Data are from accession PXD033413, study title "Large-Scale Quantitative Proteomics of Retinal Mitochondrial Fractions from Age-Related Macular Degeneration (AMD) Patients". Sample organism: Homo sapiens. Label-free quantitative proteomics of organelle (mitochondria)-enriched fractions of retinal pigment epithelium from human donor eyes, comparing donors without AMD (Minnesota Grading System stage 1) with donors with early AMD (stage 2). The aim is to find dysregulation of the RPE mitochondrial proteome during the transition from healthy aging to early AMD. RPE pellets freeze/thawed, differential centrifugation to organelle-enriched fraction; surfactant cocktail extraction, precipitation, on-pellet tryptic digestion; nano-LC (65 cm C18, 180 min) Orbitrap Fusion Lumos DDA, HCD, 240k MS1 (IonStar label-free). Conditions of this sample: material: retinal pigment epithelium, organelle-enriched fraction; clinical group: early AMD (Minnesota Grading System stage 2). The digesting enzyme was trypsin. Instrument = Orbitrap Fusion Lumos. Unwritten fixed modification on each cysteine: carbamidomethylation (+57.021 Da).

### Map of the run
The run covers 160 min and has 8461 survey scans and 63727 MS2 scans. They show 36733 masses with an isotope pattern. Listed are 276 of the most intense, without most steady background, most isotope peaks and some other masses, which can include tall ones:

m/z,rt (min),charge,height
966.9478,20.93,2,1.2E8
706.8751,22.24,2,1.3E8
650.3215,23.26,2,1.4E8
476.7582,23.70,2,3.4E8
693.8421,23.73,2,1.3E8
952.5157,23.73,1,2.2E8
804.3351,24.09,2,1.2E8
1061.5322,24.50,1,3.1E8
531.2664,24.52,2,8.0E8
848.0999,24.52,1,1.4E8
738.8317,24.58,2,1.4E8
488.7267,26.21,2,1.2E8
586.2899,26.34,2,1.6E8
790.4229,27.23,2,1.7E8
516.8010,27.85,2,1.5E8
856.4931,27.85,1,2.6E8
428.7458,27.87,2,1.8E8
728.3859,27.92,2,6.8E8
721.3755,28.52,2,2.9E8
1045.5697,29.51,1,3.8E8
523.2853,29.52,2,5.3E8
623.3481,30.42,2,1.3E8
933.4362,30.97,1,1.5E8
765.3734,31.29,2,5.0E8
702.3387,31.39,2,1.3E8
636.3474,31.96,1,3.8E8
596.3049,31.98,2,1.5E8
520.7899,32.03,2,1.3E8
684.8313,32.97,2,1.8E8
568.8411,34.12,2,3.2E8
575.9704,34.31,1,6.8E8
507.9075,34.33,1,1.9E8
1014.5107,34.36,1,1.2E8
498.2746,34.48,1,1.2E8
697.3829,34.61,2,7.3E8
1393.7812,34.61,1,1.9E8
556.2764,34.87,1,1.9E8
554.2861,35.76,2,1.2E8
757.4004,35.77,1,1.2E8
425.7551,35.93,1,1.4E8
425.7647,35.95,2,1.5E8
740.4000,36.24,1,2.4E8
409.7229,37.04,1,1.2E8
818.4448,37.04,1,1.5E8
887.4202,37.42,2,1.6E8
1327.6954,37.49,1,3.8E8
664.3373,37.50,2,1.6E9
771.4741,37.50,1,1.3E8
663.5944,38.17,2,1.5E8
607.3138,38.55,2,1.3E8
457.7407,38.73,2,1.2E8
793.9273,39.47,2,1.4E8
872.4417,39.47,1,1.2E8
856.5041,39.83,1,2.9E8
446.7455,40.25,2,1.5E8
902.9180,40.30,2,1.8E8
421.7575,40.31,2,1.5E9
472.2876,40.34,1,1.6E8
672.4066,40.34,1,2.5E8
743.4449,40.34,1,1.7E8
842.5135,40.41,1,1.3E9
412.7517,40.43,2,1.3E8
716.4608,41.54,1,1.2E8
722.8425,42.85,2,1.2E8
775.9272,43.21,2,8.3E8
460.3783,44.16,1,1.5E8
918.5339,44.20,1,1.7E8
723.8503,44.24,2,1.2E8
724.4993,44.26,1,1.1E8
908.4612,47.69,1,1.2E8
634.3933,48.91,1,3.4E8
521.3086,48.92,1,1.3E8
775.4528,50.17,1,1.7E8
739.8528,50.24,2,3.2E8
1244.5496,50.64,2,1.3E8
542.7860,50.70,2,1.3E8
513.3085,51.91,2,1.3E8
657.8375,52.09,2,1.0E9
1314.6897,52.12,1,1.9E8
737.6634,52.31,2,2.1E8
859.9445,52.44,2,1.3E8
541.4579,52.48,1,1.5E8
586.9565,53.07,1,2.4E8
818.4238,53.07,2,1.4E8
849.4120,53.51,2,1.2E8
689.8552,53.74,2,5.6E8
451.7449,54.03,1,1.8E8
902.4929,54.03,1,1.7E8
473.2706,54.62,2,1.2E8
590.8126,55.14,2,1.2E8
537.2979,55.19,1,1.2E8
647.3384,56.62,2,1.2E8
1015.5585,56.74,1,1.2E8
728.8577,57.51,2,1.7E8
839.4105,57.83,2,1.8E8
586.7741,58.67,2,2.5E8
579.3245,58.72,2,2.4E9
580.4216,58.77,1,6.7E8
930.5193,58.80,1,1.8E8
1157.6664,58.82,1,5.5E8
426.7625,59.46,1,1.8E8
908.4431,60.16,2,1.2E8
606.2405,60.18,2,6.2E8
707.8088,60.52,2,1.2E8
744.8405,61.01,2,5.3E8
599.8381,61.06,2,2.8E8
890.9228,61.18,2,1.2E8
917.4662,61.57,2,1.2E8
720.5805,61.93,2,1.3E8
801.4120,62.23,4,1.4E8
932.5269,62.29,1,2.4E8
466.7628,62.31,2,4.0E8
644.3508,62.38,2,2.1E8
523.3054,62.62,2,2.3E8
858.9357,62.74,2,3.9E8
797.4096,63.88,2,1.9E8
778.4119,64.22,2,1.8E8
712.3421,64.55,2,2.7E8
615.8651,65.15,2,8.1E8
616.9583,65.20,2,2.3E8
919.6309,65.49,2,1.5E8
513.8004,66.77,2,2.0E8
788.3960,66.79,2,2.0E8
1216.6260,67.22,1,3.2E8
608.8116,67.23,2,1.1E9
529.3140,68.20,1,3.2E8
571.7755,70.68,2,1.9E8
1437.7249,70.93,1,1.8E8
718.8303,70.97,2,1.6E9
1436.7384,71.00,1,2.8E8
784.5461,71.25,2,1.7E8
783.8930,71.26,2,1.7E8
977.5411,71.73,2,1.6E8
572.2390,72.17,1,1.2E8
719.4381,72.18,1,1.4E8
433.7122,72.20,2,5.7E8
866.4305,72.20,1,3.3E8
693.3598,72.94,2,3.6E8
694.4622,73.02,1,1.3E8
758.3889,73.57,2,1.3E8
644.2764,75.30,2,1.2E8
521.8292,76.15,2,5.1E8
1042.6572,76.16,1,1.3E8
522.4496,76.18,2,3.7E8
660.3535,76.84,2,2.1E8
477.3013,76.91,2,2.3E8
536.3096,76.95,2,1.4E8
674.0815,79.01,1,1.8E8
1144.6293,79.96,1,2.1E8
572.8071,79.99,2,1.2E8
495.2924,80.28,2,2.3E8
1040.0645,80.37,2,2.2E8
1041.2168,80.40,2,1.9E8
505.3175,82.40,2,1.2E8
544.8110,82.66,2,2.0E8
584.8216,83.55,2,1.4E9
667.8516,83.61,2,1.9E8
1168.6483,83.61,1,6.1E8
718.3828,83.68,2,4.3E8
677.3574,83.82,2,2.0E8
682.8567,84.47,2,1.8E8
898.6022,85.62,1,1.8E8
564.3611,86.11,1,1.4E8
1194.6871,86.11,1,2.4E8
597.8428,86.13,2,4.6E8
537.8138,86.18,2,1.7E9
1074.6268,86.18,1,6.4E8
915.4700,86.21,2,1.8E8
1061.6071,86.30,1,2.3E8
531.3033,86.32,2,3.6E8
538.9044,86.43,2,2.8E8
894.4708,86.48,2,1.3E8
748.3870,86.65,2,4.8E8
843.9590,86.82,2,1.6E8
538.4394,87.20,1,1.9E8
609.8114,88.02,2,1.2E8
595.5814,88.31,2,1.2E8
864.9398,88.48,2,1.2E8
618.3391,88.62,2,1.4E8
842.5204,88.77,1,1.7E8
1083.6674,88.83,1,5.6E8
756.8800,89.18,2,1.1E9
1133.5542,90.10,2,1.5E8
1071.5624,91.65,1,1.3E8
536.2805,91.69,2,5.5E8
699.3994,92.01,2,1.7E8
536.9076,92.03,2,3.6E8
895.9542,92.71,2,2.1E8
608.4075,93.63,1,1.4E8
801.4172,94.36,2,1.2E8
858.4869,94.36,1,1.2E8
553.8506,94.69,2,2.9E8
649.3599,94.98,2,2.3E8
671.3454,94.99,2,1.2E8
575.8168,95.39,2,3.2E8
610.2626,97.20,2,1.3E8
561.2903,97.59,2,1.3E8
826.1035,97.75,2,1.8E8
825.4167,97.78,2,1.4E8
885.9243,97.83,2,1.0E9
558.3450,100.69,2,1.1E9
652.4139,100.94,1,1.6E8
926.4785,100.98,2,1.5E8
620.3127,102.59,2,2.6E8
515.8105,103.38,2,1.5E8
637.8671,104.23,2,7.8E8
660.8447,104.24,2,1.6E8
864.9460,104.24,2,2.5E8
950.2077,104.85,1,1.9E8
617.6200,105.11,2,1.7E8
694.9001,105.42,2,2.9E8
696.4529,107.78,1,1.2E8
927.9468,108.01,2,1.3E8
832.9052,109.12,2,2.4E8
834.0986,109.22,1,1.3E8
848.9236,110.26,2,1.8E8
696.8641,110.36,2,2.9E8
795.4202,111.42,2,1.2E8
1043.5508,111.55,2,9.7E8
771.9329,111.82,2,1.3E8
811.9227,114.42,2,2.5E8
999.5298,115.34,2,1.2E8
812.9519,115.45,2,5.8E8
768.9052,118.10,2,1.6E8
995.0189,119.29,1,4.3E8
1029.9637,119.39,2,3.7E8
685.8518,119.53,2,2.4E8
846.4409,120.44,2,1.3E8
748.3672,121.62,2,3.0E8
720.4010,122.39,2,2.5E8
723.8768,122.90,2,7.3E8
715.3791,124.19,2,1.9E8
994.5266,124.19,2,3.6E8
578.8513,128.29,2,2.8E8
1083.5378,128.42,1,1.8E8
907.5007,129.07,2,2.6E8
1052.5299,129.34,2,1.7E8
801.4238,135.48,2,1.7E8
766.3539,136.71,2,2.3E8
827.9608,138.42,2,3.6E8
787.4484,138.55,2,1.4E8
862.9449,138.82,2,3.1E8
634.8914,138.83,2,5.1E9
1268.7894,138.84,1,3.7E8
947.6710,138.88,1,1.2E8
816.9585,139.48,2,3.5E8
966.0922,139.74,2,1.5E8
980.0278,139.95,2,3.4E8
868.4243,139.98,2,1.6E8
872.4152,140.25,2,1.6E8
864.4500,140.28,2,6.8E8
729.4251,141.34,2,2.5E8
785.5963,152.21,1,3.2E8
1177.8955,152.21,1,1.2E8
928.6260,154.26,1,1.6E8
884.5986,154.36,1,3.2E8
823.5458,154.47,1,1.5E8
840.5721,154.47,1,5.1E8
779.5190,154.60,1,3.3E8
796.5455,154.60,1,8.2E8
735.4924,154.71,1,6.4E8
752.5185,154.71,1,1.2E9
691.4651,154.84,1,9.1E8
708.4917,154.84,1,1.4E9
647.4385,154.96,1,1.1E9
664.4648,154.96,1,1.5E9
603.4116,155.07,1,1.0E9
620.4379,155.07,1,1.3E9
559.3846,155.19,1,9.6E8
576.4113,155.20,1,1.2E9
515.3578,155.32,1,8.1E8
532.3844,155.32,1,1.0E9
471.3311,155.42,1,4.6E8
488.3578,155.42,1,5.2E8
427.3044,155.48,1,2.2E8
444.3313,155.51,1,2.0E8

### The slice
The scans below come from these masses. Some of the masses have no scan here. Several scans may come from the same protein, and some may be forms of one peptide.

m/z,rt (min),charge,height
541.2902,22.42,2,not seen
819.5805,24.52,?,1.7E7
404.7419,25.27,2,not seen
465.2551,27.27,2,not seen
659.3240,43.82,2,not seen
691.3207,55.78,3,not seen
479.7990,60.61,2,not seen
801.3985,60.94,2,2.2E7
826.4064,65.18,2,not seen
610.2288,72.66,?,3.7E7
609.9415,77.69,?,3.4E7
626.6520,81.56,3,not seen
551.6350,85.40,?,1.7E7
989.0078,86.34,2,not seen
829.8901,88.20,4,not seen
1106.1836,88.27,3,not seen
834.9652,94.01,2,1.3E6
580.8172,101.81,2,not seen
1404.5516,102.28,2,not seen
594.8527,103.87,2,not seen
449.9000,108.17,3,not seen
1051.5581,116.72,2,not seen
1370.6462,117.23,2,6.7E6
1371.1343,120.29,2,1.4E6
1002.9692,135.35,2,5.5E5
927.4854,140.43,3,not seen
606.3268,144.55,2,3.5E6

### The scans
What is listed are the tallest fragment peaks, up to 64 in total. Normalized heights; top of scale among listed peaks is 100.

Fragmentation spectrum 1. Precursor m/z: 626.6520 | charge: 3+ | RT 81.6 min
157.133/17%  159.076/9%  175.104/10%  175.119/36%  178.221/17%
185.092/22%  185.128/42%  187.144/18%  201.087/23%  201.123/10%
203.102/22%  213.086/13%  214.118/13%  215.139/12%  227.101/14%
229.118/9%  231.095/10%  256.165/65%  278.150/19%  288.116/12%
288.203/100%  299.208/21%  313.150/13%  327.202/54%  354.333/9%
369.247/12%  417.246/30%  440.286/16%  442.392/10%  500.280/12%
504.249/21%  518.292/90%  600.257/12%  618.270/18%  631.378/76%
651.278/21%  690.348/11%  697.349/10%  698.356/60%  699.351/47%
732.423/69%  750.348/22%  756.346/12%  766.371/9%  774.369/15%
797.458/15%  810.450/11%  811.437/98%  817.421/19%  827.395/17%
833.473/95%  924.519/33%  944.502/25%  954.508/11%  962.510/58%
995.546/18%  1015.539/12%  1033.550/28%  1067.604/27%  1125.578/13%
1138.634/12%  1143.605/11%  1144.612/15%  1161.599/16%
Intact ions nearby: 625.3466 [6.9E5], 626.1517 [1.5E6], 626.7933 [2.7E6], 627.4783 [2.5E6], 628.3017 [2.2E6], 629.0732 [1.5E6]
Possible identities: {"TTQSAEVGAAETTLTELR": "secure, 99%"}
Peaks accounted for: 288.20 = y2; 833.47 = y7; 518.29 = y4; 631.38 = y5; 732.42 = y6; 962.51 = y8; 175.12 = y1; 417.25 = y3; 1033.55 = y9; 944.50 = y8-18; 201.09 = internal AE; 203.10 = b2; 185.09 = b2-18; 187.14 = internal TL-28; 618.27 = b6; 827.40 = b9-18; 1161.60 = y11; 1144.61 = y11-18 iso1; 774.37 = b8; 213.09 = internal ET-18; 313.15 = b3-18; 756.35 = b8-18; 215.14 = internal TL; 500.28 = y4-18; 600.26 = b6-18; 1015.54 = y9-18; 288.12 = internal SAE; 1143.61 = y11-18; 201.12 = internal EV-28; 231.10 = internal ET; 229.12 = internal EV; 159.08 = internal SA

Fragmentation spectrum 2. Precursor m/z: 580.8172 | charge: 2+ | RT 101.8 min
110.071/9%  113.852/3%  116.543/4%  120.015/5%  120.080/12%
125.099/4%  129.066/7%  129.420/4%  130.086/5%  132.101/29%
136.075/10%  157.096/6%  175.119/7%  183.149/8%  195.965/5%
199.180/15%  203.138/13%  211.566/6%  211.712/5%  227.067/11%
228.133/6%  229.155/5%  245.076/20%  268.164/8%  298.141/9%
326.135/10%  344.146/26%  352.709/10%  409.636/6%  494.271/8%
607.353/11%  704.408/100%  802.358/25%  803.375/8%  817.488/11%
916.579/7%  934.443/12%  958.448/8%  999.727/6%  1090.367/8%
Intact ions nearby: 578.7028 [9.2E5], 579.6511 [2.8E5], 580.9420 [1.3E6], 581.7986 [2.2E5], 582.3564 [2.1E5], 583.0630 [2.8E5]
Possible identities: {"EDVLPLAFTR": "secure, 99%"}
Peaks accounted for: 704.41 = y6; 344.15 = b3; 245.08 = b2; 120.08 = immonium F; 817.49 = y7; 227.07 = b2-18; 607.35 = y5; 326.14 = b3-18; 352.71 = y6^2; 494.27 = y4; 175.12 = y1

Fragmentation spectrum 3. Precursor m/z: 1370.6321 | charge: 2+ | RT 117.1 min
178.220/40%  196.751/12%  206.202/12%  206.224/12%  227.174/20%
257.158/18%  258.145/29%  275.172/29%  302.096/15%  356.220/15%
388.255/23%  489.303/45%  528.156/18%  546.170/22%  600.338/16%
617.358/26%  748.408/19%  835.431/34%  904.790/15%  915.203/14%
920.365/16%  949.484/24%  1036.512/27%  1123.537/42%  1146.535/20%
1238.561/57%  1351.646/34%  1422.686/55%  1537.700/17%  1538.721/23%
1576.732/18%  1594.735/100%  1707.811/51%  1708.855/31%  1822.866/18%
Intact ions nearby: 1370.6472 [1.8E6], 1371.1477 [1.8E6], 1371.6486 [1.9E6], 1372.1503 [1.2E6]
Possible identities: {"LLEDGEDFNLGDALDSSNSMQTIQK": "secure, 99%"}
Peaks accounted for: 1594.74 = y15; 1238.56 = y11; 1422.69 = y13; 1707.81 = y16; 489.30 = y4; 1123.54 = y10; 835.43 = y7; 1351.65 = y12; 275.17 = y2; 258.15 = y2-17; 1036.51 = y9; 617.36 = y5; 949.48 = y8; 388.26 = y3; 227.17 = b2; 1146.54 = b10; 748.41 = y6; 1576.73 = y15-18; 257.16 = y2-18; 1537.70 = y14; 600.34 = y5-17; 302.10 = internal EDG; 356.22 = b3

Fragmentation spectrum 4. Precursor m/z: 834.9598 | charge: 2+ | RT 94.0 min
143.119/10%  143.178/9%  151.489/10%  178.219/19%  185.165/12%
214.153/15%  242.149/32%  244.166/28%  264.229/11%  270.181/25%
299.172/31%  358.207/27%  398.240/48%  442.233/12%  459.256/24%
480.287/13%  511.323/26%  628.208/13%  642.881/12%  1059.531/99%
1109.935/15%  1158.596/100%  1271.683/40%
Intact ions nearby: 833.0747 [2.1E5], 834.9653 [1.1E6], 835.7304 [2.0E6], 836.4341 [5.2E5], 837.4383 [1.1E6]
Possible identities: {"VGIQIVGDDLTVTNPK": "probable, 90%"}
Peaks accounted for: 1158.60 = y11; 1059.53 = y10; 398.24 = b4; 1271.68 = y12; 242.15 = internal IQ; 299.17 = internal GIQ; 244.17 = y2; 358.21 = y3; 511.32 = b5; 270.18 = b3; 459.26 = y4; 214.15 = internal IQ-28; 442.23 = y4-17

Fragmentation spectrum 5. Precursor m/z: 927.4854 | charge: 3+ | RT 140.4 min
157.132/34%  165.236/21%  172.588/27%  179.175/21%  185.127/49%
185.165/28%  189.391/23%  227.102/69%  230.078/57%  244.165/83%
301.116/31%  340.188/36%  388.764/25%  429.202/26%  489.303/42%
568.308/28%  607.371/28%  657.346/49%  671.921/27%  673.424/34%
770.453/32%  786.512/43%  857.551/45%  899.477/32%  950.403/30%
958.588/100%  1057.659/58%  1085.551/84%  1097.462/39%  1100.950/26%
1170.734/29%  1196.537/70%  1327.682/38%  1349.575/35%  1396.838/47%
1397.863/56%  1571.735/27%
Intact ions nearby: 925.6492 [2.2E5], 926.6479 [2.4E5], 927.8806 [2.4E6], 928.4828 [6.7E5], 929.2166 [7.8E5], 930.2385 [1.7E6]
Possible identities: {"NDANPETHAFVTSPEIVTALAIAGTLK": "secure, 99%"}
Peaks accounted for: 958.59 = y10; 1196.54 = b11; 227.10 = internal PE; 1057.66 = y11; 230.08 = b2; 185.13 = internal AL; 1396.84 = y14; 857.55 = y9; 786.51 = y8; 489.30 = y5; 1097.46 = b10; 340.19 = internal PEI; 157.13 = internal AL-28; 673.42 = y7; 301.12 = b3; 950.40 = b9; 1170.73 = y12

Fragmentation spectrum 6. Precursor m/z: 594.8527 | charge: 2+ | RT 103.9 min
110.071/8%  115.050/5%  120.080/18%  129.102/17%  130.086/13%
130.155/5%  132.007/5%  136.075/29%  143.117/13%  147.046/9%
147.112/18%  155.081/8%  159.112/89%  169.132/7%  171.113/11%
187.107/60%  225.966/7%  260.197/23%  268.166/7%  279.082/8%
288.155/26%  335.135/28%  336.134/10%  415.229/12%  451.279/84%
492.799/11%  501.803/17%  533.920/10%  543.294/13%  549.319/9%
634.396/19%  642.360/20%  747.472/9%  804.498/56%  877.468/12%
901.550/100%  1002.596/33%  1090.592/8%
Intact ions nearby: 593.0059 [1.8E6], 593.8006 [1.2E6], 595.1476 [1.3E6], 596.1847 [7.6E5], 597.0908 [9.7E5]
Possible identities: {"SVTPGLFQVLK": "secure, 99%"}
Peaks accounted for: 901.55 = y8; 159.11 = a2; 451.28 = y8^2; 187.11 = b2; 804.50 = y7; 1002.60 = y9; 288.16 = b3; 260.20 = y2; 642.36 = internal PGLFQV; 634.40 = y5; 147.11 = y1; 120.08 = immonium F; 501.80 = y9^2; 129.10 = y1-18; 543.29 = internal PGLFQ; 130.09 = y1-17; 143.12 = internal GL-28; 492.80 = y9-18^2; 171.11 = internal GL; 747.47 = y6; 155.08 = internal PG; 268.17 = internal PGL

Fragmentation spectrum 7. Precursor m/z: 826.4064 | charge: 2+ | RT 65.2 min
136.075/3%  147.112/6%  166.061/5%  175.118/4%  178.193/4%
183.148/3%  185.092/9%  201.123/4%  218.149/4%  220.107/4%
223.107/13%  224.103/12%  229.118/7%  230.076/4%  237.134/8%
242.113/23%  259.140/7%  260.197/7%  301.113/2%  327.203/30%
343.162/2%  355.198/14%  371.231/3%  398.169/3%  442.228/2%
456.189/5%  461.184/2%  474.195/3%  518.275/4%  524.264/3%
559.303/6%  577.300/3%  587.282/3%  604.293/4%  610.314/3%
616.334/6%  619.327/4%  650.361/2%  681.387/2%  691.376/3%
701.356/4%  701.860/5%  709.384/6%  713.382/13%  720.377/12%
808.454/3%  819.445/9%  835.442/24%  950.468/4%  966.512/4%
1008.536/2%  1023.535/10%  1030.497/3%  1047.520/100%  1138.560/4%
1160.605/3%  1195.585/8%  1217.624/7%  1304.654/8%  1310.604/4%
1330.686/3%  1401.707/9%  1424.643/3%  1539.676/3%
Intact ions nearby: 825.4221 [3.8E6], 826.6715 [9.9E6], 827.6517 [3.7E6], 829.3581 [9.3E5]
Possible identities: {"SYPSGIPDGQLQAYR": "secure, 99%"}
Peaks accounted for: 1047.52 = y9; 835.44 = y7; 242.11 = internal PSG; 355.20 = internal PSGI; 223.11 = a2; 224.10 = internal PSG-18; 1401.71 = y13; 1304.65 = y12; 1217.62 = y11; 701.86 = y13^2 iso1; 701.36 = y13^2; 950.47 = y8; 175.12 = y1; 1030.50 = y9-17; 524.26 = y9^2; 587.28 = b6-18; 1160.61 = y10; 398.17 = internal PDGQ; 136.08 = immonium Y; 474.20 = b5-18; 650.36 = y5; 301.11 = internal DGQ

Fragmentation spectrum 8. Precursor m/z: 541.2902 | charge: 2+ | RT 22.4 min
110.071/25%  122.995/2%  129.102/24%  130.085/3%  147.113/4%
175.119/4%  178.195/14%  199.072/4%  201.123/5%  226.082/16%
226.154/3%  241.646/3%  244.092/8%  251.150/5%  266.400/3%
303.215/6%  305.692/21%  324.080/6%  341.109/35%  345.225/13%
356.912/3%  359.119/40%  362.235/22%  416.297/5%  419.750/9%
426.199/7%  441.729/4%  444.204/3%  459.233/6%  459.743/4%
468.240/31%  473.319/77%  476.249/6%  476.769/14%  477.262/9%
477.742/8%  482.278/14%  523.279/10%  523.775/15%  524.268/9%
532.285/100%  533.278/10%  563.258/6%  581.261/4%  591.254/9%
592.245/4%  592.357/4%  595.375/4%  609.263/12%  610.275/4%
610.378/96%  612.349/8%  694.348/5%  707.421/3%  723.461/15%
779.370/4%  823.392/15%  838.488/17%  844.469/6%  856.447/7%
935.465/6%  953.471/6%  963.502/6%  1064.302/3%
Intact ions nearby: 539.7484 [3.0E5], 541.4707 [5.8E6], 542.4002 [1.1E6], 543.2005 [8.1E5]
Possible identities: {"ENDIHGLRK": "secure, 99%"}
Peaks accounted for: 532.29 = precursor-18^2; 610.38 = y5; 473.32 = y4; 359.12 = b3; 341.11 = b3-18; 468.24 = b8^2; 110.07 = immonium H; 129.10 = y1-18; 362.24 = y6^2; 305.69 = y5^2; 838.49 = y7; 226.08 = b2-18; 723.46 = y6; 476.77 = y8^2; 609.26 = b5; 419.75 = y7^2; 591.25 = b5-18; 244.09 = b2; 459.23 = b8-18^2; 303.22 = y2; 935.47 = b8; 416.30 = y3; 251.15 = internal IH; 779.37 = b7; 147.11 = y1; 130.09 = y1-17

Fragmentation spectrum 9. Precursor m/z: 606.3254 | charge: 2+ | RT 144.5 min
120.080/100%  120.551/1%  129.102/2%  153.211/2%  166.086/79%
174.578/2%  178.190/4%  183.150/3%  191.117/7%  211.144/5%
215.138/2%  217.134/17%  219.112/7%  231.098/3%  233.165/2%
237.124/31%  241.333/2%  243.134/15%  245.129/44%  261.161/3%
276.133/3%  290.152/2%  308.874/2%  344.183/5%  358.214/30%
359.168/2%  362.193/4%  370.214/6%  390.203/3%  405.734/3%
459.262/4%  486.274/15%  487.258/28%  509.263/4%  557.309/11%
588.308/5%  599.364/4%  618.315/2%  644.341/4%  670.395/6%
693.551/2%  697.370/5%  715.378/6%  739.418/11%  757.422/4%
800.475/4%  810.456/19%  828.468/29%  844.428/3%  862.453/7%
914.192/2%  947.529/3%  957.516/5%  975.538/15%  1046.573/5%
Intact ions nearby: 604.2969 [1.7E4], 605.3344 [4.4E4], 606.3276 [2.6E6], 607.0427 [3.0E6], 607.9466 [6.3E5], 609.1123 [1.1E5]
Possible identities: {"LPLFQASAFAF": "secure, 98%"}
Peaks accounted for: 120.08 = immonium F; 166.09 = y1; 237.12 = y2; 358.21 = internal PLF; 828.47 = b8; 810.46 = b8-18; 975.54 = b9; 486.27 = internal PLFQ; 739.42 = b7-18; 557.31 = internal PLFQA; 219.11 = y2-18; 670.40 = b6; 211.14 = b2; 957.52 = b9-18; 1046.57 = b10; 599.36 = b5; 800.48 = a8; 757.42 = b7; 644.34 = internal PLFQAS; 183.15 = a2; 261.16 = internal LF; 276.13 = internal FQ; 290.15 = internal AFA; 233.17 = internal LF-28

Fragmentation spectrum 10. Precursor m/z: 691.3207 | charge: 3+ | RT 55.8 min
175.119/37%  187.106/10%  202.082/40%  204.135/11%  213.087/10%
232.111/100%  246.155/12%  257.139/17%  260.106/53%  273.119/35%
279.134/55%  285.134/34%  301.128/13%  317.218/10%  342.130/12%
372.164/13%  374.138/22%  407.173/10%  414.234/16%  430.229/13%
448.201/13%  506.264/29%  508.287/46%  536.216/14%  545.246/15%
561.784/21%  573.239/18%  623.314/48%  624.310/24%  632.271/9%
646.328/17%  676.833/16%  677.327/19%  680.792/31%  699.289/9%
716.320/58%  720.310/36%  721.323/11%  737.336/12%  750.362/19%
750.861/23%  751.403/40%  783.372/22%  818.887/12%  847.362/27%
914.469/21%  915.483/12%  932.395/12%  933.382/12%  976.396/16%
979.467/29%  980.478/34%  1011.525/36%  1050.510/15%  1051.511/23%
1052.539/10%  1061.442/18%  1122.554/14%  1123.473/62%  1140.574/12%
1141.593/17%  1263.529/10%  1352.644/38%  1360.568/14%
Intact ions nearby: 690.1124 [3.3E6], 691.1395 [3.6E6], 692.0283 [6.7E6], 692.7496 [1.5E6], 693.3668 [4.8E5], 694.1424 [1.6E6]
Possible identities: {"SNAYHFPDEPYKDGYIR": "secure, 99%"}
Peaks accounted for: 716.32 = b12-18^2; 623.31 = y5; 508.29 = y4; 202.08 = b2; 751.40 = y6; 1352.64 = y11; 175.12 = y1; 1011.53 = y8; 720.31 = b6; 273.12 = b3; 506.26 = y8^2; 750.86 = y12^2 iso1; 561.78 = y9-18^2; 914.47 = y7; 750.36 = y12^2; 1061.44 = b9; 573.24 = b5; 676.83 = y11^2; 545.25 = a5; 1122.55 = y9-18; 372.16 = internal AYH; 932.40 = b8; 1140.57 = y9; 818.89 = y13^2; 342.13 = internal PDE

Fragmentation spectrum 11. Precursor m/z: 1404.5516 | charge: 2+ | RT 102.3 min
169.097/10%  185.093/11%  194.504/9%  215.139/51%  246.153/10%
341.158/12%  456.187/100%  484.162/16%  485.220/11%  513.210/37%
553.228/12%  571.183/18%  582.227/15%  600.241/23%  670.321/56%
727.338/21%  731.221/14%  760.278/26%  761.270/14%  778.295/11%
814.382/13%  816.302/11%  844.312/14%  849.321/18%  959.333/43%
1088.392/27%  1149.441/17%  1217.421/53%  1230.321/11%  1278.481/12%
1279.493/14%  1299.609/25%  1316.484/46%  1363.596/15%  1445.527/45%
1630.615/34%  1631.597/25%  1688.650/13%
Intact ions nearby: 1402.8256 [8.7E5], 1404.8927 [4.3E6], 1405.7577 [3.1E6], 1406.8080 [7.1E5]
Possible identities: {"GCHESCLDEEVEGQGFCSGPGWDPV": "secure, 99%"}
Peaks accounted for: 456.19 = internal PGWD; 670.32 = y6; 1217.42 = b10; 215.14 = y2; 1316.48 = b11; 1445.53 = b12; 959.33 = b8; 1630.62 = b14; 1088.39 = b9; 727.34 = y7; 571.18 = b5; 484.16 = b4; 1363.60 = y13; 844.31 = b7; 731.22 = b6; 814.38 = y8

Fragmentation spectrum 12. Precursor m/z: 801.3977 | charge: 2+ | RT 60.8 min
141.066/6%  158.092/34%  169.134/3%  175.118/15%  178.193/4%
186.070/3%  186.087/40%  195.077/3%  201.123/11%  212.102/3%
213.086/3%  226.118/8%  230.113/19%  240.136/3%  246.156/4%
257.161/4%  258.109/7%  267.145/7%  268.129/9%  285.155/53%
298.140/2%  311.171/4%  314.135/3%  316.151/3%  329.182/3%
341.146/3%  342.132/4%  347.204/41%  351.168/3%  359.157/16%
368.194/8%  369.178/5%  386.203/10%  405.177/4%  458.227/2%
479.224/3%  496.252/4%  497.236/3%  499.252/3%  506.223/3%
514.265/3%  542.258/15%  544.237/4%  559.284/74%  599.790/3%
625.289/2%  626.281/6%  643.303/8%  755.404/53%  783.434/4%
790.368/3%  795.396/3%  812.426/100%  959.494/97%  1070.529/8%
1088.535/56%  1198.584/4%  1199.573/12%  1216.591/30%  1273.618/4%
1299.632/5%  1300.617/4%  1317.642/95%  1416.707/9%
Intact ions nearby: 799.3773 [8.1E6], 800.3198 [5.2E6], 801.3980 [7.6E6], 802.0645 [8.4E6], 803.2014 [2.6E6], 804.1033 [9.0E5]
Possible identities: {"NAVTQEFGPVPDTAR": "secure, 99%"}
Peaks accounted for: 812.43 = y8; 959.49 = y9; 1317.64 = y12; 559.28 = y5; 1088.54 = y10; 755.40 = y7; 285.16 = b3; 347.20 = y3; 186.09 = b2; 158.09 = a2; 1216.59 = y11; 230.11 = internal TQ; 359.16 = internal TQE; 175.12 = y1; 542.26 = y5-17; 1199.57 = y11-17; 201.12 = internal VT; 386.20 = b4; 1416.71 = y13; 268.13 = b3-17; 1070.53 = y10-18; 368.19 = b4-18; 643.30 = b6; 267.15 = b3-18; 258.11 = internal QE; 626.28 = b6-17; 369.18 = b4-17; 1299.63 = y12-18; 1198.58 = y11-18; 1300.62 = y12-17; 496.25 = b5-18; 246.16 = y2; 257.16 = a3; 405.18 = internal QEF; 311.17 = internal VTQ-18; 213.09 = internal PD; 795.40 = y8-17; 212.10 = internal TQ-18; 790.37 = b7; 506.22 = internal TQEF; 514.27 = b5; 329.18 = internal VTQ; 314.14 = internal PDT; 497.24 = b5-17; 599.79 = y11-18^2; 341.15 = internal TQE-18; 458.23 = internal VTQE; 625.29 = b6-18

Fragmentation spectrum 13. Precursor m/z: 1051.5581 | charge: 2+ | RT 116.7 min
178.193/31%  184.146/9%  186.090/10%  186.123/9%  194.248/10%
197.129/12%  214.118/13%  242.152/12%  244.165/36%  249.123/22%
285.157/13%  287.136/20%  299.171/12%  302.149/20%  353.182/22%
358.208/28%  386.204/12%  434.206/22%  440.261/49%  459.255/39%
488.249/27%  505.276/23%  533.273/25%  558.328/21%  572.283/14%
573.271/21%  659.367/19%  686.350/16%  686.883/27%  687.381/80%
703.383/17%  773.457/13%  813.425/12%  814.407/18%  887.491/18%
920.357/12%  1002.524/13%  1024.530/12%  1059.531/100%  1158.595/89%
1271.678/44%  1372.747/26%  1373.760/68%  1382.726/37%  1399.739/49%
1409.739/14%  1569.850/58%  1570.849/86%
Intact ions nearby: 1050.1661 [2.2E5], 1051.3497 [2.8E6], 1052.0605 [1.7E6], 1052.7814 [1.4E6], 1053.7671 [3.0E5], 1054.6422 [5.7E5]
Relative to scan 4, this peptide measures about 433.20 Da heavier. Shared peaks include scan 4's y2, y3, y4, y10, y11 and y12. Shifted by that mass: that scan's b3 to 703.38 (b7 here).
Possible identities: {"FTANVGIQIVGDDLTVTNPK": "secure, 99%"}
Peaks accounted for: 1059.53 = y10; 1158.60 = y11; 1570.85 = y15 iso1; 1569.85 = y15; 1399.74 = y13; 1271.68 = y12; 459.26 = y4; 1382.73 = y13-17; 244.17 = y2; 358.21 = y3; 533.27 = b5; 505.28 = a5; 434.21 = b4; 249.12 = b2; 558.33 = y5; 573.27 = b6-17; 302.15 = b3-18; 287.14 = internal TAN; 659.37 = y6; 814.41 = b8-17; 887.49 = y8; 703.38 = b7; 686.35 = b7-17; 572.28 = b6-18; 285.16 = internal ANV; 214.12 = internal NV; 1002.52 = y9; 299.17 = internal GIQ; 386.20 = internal TANV; 242.15 = internal IQ; 813.43 = b8-18; 186.12 = internal NV-28

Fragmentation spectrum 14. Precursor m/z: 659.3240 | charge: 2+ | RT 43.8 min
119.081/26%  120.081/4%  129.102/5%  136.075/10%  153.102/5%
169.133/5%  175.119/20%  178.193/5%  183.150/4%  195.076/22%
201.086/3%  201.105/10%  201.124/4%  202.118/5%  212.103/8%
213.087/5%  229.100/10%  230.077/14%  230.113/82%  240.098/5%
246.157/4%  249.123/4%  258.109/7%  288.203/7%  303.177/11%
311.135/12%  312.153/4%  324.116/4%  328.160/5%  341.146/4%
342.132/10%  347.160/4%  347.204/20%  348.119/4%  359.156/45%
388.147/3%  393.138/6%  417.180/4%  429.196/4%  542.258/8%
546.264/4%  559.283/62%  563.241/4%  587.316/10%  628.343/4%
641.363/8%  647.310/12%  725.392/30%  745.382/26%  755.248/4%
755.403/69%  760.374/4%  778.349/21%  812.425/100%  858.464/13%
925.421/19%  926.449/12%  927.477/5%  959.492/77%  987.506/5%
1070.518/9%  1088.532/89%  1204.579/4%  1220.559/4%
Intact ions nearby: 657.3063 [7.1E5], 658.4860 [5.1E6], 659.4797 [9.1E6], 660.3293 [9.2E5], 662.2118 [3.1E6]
Compared with scan 12, the neutral mass is about 284.15 Da lighter. The peaks in common include scan 12's y1, y2, y3, y5, y7, y8, y9 and y10. Shifted by that mass: scan 12's b5 to 230.11 (b2 here), b6 to 359.16 (b3 here).
Possible identities: {"TQEFGPVPDTAR": "secure, 99%"}
Peaks accounted for: 812.43 = y8; 1088.53 = y10; 230.11 = b2; 959.49 = y9; 755.40 = y7; 559.28 = y5; 359.16 = b3; 347.20 = y3; 175.12 = y1; 342.13 = b3-17; 1070.52 = y10-18; 212.10 = b2-18; 542.26 = y5-17; 258.11 = internal QE; 202.12 = a2; 213.09 = b2-17; 240.10 = internal QE-18; 120.08 = immonium F; 563.24 = b5; 312.15 = internal VPD; 246.16 = y2; 341.15 = b3-18

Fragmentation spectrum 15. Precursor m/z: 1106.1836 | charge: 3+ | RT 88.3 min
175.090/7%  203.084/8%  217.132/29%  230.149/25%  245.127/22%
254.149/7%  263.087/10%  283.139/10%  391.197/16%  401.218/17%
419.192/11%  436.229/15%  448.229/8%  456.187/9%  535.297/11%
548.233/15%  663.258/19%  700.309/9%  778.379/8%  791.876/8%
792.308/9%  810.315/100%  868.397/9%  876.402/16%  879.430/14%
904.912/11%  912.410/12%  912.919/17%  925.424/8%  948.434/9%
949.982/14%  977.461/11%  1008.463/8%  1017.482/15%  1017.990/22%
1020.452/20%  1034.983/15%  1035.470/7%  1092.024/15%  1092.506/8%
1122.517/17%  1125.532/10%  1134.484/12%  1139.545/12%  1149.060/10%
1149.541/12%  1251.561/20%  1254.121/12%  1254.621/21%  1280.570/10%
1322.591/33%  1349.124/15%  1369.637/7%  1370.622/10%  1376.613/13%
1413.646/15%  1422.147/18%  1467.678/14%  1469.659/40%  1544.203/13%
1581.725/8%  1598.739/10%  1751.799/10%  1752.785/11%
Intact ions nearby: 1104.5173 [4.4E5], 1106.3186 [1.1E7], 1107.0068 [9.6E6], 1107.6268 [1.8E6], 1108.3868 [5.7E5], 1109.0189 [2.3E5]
Possible identities: {"TKPFPWGDGNHTLFHNPHVNPLPTGYEDE": "probable, 90%"}
Peaks accounted for: 810.32 = y7; 230.15 = b2; 1254.62 = b22^2 iso1; 1020.45 = y9; 663.26 = internal PTGYED; 1422.15 = y25^2; 1413.65 = y25-17^2; 1092.02 = b19^2; 548.23 = internal PTGYE; 1467.68 = y13; 1544.20 = y27^2; 1134.48 = y10; 912.41 = b8-17; 1254.12 = b22^2; 419.19 = internal PTGY; 1149.06 = b20^2; 1370.62 = y12; 263.09 = y2; 1280.57 = y23^2; 792.31 = y7-18; 700.31 = internal PFPWGD; 456.19 = internal PWGD; 448.23 = internal NPHV; 1581.73 = y14

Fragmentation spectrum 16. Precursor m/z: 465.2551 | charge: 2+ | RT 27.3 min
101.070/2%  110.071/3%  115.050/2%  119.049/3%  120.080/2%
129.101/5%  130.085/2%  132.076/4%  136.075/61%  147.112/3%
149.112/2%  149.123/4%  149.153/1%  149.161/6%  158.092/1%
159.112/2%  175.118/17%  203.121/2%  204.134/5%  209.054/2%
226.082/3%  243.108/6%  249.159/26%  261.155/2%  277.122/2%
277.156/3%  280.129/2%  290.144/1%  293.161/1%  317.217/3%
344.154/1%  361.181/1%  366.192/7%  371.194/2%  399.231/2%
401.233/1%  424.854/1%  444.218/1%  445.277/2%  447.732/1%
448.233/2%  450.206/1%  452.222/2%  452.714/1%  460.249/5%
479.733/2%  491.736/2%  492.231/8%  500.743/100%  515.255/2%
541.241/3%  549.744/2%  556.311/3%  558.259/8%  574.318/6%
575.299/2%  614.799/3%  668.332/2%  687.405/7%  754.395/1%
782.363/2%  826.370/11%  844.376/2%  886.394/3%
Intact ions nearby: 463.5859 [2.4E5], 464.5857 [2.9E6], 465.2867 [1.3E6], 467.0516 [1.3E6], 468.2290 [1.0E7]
Possible identities: {"NQIEQLGK": "probable, 90%"}
Peaks accounted for: 687.41 = y6; 574.32 = y5; 243.11 = b2; 129.10 = y1-18; 204.13 = y2; 147.11 = y1; 226.08 = b2-17; 556.31 = y5-18; 317.22 = y3; 130.09 = y1-17; 445.28 = y4; 101.07 = immonium Q; 399.23 = y7-18^2

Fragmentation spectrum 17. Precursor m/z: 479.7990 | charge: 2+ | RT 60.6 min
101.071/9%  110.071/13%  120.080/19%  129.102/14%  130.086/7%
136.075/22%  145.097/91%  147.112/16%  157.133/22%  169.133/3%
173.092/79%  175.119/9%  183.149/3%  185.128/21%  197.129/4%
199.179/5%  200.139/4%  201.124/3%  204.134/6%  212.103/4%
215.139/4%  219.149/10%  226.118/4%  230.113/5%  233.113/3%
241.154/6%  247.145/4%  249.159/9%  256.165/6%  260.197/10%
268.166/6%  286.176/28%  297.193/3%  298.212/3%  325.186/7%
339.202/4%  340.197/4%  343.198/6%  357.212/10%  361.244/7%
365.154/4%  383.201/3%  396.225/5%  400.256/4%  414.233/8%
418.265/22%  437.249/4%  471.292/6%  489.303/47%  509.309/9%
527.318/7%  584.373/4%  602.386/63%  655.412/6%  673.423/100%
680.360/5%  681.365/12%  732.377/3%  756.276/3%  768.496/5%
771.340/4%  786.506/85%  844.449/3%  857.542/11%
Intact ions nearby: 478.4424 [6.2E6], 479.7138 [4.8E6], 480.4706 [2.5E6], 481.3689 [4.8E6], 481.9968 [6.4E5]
Compared with scan 5, the neutral mass is about 1821.85 Da lighter. Recurring here: scan 5's y5, y7, y8 and y9.
Possible identities: {"TALAIAGTLK": "secure, 99%"}
Peaks accounted for: 673.42 = y7; 145.10 = a2; 786.51 = y8; 173.09 = b2; 602.39 = y6; 489.30 = y5; 286.18 = b3; 418.27 = y4; 157.13 = internal AL-28; 185.13 = internal AL; 147.11 = y1; 129.10 = y1-18; 857.54 = y9; 260.20 = y2; 357.21 = b4; 130.09 = y1-17; 361.24 = y3; 655.41 = y7-18; 343.20 = internal IAGT; 268.17 = b3-18; 256.17 = internal ALA; 230.11 = internal AGT; 768.50 = y8-18; 584.37 = y6-18; 339.20 = b4-18; 215.14 = internal TL; 197.13 = internal TL-18; 400.26 = y4-18; 212.10 = internal AGT-18; 298.21 = internal LAI

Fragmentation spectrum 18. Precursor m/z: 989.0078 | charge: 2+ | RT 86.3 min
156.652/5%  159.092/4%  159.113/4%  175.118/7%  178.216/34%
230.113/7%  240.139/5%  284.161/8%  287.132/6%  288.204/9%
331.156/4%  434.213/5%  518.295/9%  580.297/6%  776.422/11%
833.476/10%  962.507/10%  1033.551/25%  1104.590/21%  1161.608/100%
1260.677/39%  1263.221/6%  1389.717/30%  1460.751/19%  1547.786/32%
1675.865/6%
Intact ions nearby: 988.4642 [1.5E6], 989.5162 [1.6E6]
Compared with scan 1, the neutral mass is about 99.07 Da heavier. The peaks in common include that scan's y1, y2, y4, y7, y8, y9 and y11.
Possible identities: {"VTTQSAEVGAAETTLTELR": "secure, 99%"}
Peaks accounted for: 1161.61 = y11; 1260.68 = y12; 1547.79 = y15; 1389.72 = y13; 1033.55 = y9; 1104.59 = y10; 1460.75 = y14; 833.48 = y7; 962.51 = y8; 288.20 = y2; 518.30 = y4; 284.16 = b3-18; 230.11 = internal TQ; 175.12 = y1; 1675.87 = y16; 287.13 = internal QSA

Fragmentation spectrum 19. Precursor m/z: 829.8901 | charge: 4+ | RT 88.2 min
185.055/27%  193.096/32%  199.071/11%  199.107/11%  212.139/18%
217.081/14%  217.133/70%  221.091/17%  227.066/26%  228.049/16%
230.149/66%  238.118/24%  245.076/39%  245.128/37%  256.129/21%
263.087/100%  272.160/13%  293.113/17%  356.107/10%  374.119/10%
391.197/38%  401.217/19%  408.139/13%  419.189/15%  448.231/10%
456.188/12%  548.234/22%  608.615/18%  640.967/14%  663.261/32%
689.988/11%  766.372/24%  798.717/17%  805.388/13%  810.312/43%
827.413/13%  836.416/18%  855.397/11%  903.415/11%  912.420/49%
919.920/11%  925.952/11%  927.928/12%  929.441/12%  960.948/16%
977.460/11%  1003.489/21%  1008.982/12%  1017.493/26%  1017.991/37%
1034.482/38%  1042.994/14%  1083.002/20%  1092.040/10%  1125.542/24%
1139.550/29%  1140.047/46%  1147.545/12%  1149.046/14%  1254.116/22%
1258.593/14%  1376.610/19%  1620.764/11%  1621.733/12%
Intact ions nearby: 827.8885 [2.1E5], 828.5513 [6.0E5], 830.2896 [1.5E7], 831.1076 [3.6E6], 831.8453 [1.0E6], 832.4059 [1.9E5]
Same neutral mass as scan 15, at another charge and at about the same time. The peaks in common include scan 15's b2, b19^2, b20^2, b22^2, y2 and y7.
Possible identities: {"TKPFPWGDGNHTLFHNPHVNPLPTGYEDE": "probable, 90%"}
Peaks accounted for: 263.09 = y2; 230.15 = b2; 912.42 = b8-17; 1140.05 = b20-18^2; 810.31 = y7; 245.08 = y2-18; 663.26 = internal PTGYED; 766.37 = b20^3; 238.12 = internal PTG-18; 1254.12 = b22^2; 548.23 = internal PTGYE; 256.13 = internal PTG; 836.42 = b22^3; 212.14 = b2-18; 798.72 = b21^3; 419.19 = internal PTGY; 1149.05 = b20^2; 408.14 = internal YED; 929.44 = b8; 456.19 = internal PWGD; 448.23 = internal NPHV; 374.12 = y3-18; 1092.04 = b19^2

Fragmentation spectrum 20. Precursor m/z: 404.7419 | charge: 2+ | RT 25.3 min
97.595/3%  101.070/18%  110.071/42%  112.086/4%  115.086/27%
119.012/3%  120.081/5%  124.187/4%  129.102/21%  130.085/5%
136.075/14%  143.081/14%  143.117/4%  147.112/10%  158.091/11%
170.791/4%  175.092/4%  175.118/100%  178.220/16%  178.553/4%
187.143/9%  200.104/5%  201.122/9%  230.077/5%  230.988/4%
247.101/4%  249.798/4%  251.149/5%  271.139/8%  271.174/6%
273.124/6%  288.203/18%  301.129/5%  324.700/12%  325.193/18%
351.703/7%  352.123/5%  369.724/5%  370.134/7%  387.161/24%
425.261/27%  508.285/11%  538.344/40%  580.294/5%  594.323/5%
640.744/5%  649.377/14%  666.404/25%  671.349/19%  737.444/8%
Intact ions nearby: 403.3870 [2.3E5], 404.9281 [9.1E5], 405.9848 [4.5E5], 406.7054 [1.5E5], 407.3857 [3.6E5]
Possible identities: {"AAQLHLR": "secure, 99%"}
Peaks accounted for: 175.12 = y1; 110.07 = immonium H; 538.34 = y4; 115.09 = a2; 425.26 = y3; 666.40 = y5; 325.19 = y5-17^2; 288.20 = y2; 101.07 = immonium Q; 143.08 = b2; 649.38 = y5-17; 158.09 = y1-17; 737.44 = y6; 271.14 = b3; 271.17 = y2-17; 251.15 = internal LH; 200.10 = internal AQ; 112.09 = immonium R-17

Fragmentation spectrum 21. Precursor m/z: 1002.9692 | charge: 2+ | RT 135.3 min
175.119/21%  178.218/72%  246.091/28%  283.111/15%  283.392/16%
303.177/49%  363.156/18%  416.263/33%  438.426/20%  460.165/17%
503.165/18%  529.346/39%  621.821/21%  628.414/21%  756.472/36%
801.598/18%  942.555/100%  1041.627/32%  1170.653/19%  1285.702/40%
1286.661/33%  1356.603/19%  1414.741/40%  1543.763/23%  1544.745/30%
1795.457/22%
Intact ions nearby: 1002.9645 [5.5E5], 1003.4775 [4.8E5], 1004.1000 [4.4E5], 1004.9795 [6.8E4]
Possible identities: {"MNSEEEDEVWQVIIGAR": "secure, 99%"}
Peaks accounted for: 942.56 = y8; 303.18 = y3; 1285.70 = y11; 1414.74 = y12; 529.35 = y5; 756.47 = y7; 416.26 = y4; 1041.63 = y9; 246.09 = b2; 1543.76 = y13; 628.41 = y6; 175.12 = y1; 1170.65 = y10; 503.17 = internal EEED; 460.17 = internal NSEE

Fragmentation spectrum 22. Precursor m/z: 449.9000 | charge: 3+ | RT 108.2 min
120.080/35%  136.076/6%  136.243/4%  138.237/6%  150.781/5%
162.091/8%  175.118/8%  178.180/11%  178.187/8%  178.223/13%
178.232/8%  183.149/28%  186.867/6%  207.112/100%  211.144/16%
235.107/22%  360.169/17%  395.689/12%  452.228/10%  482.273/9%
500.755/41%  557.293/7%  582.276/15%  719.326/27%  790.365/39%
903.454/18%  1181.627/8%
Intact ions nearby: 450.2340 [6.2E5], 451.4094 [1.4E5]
Possible identities: {"TIETLRENSER": "outside chance, 25%", "something unlisted": "favoured, 75%"}
Peaks accounted for: 790.37 = y6; 903.45 = y7; 395.69 = y6^2; 452.23 = y7^2; 175.12 = y1

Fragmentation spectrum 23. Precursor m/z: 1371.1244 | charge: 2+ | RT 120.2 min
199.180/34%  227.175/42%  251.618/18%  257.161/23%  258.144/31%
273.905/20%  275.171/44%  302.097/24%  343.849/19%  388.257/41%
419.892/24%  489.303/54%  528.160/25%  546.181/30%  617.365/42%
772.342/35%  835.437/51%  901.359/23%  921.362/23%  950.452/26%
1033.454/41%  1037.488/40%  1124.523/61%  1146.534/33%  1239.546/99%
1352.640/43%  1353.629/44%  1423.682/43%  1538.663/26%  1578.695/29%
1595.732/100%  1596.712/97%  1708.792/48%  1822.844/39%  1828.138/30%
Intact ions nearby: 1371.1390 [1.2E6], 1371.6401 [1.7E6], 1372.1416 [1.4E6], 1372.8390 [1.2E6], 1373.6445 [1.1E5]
Against scan 3, this peptide measures about 0.98 Da heavier. Recurring here: scan 3's b2, b10, y2, y3, y4, y5 and y7. Shifted by that mass: scan 3's y8 to 950.45, y9 to 1037.49, y10 to 1124.52, y11 to 1239.55, y12 to 1352.64.
Possible identities: {"LLEDGEDFNLGDALDSSN(deam)SMQTIQK": "secure, 98%"}
Peaks accounted for: 1595.73 = y15; 1239.55 = y11; 1124.52 = y10; 489.30 = y4; 835.44 = y7; 1708.79 = y16; 275.17 = y2; 1352.64 = y12; 1423.68 = y13; 227.18 = b2; 617.37 = y5; 1033.45 = b9; 388.26 = y3; 1037.49 = y9; 1822.84 = y17; 772.34 = b7; 199.18 = a2; 1146.53 = b10; 258.14 = y2-17; 1578.70 = y15-17; 950.45 = y8; 302.10 = internal EDG; 257.16 = y2-18

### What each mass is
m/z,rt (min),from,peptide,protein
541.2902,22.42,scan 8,ENDIHGLRK,KRT18 (or a close relative)
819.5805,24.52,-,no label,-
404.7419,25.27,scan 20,AAQLHLR,MRPL13
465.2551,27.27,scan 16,NQIEQLGK,AASS
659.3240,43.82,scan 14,TQEFGPVPDTAR,ACO2
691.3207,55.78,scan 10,SNAYHFPDEPYKDGYIR,UFSP2
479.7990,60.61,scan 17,TALAIAGTLK,ACO2
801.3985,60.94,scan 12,NAVTQEFGPVPDTAR,ACO2
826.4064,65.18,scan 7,SYPSGIPDGQLQAYR,UFSP2
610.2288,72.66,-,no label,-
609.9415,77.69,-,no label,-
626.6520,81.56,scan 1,TTQSAEVGAAETTLTELR,KRT18 (or a close relative)
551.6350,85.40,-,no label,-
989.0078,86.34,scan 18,VTTQSAEVGAAETTLTELR,KRT18 (or a close relative)
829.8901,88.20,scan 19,TKPFPWGDGNHTLFHNPHVNPLPTGYEDE,COX6A1
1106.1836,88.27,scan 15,TKPFPWGDGNHTLFHNPHVNPLPTGYEDE,COX6A1
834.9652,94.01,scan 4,VGIQIVGDDLTVTNPK,ENO2
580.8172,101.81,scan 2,EDVLPLAFTR,HP1BP3
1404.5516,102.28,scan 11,GCHESCLDEEVEGQGFCSGPGWDPV,TPP1
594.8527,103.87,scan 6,SVTPGLFQVLK,SLC25A33
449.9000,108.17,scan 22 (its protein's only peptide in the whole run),TIETLRENSER (only a guess),"CCDC88A, if the peptide is right (rests on one peptide)"
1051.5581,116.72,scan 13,FTANVGIQIVGDDLTVTNPK,ENO2
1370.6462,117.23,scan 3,LLEDGEDFNLGDALDSSNSMQTIQK,KRT18 (or a close relative)
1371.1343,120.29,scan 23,LLEDGEDFNLGDALDSSN(deam)SMQTIQK,KRT18 (or a close relative)
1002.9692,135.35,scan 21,MNSEEEDEVWQVIIGAR,DIABLO
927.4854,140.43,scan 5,NDANPETHAFVTSPEIVTALAIAGTLK,ACO2
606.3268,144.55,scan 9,LPLFQASAFAF,SLC23A2 (or a close relative)

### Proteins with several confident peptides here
- Scans 1, 3, 8, 18 and 23: 4 peptides of Keratin, type I cytoskeletal 18 (KRT18, P05783). These scans cover residues 179-187, 282-300 and 383-407 of its 430 residues.
- Scans 4 and 13: 2 peptides of Gamma-enolase (ENO2, P09104). These scans cover residues 307-326 of its 434 residues.
- Scans 5, 12, 14 and 17: 4 peptides of Aconitate hydratase, mitochondrial (ACO2, Q99798). These scans cover residues 480-506 and 634-648 of its 780 residues.
- Scans 7 and 10: 2 peptides of Ufm1-specific protease 2 (UFSP2, Q9NUQ7). These scans cover residues 213-227 and 246-262 of its 469 residues.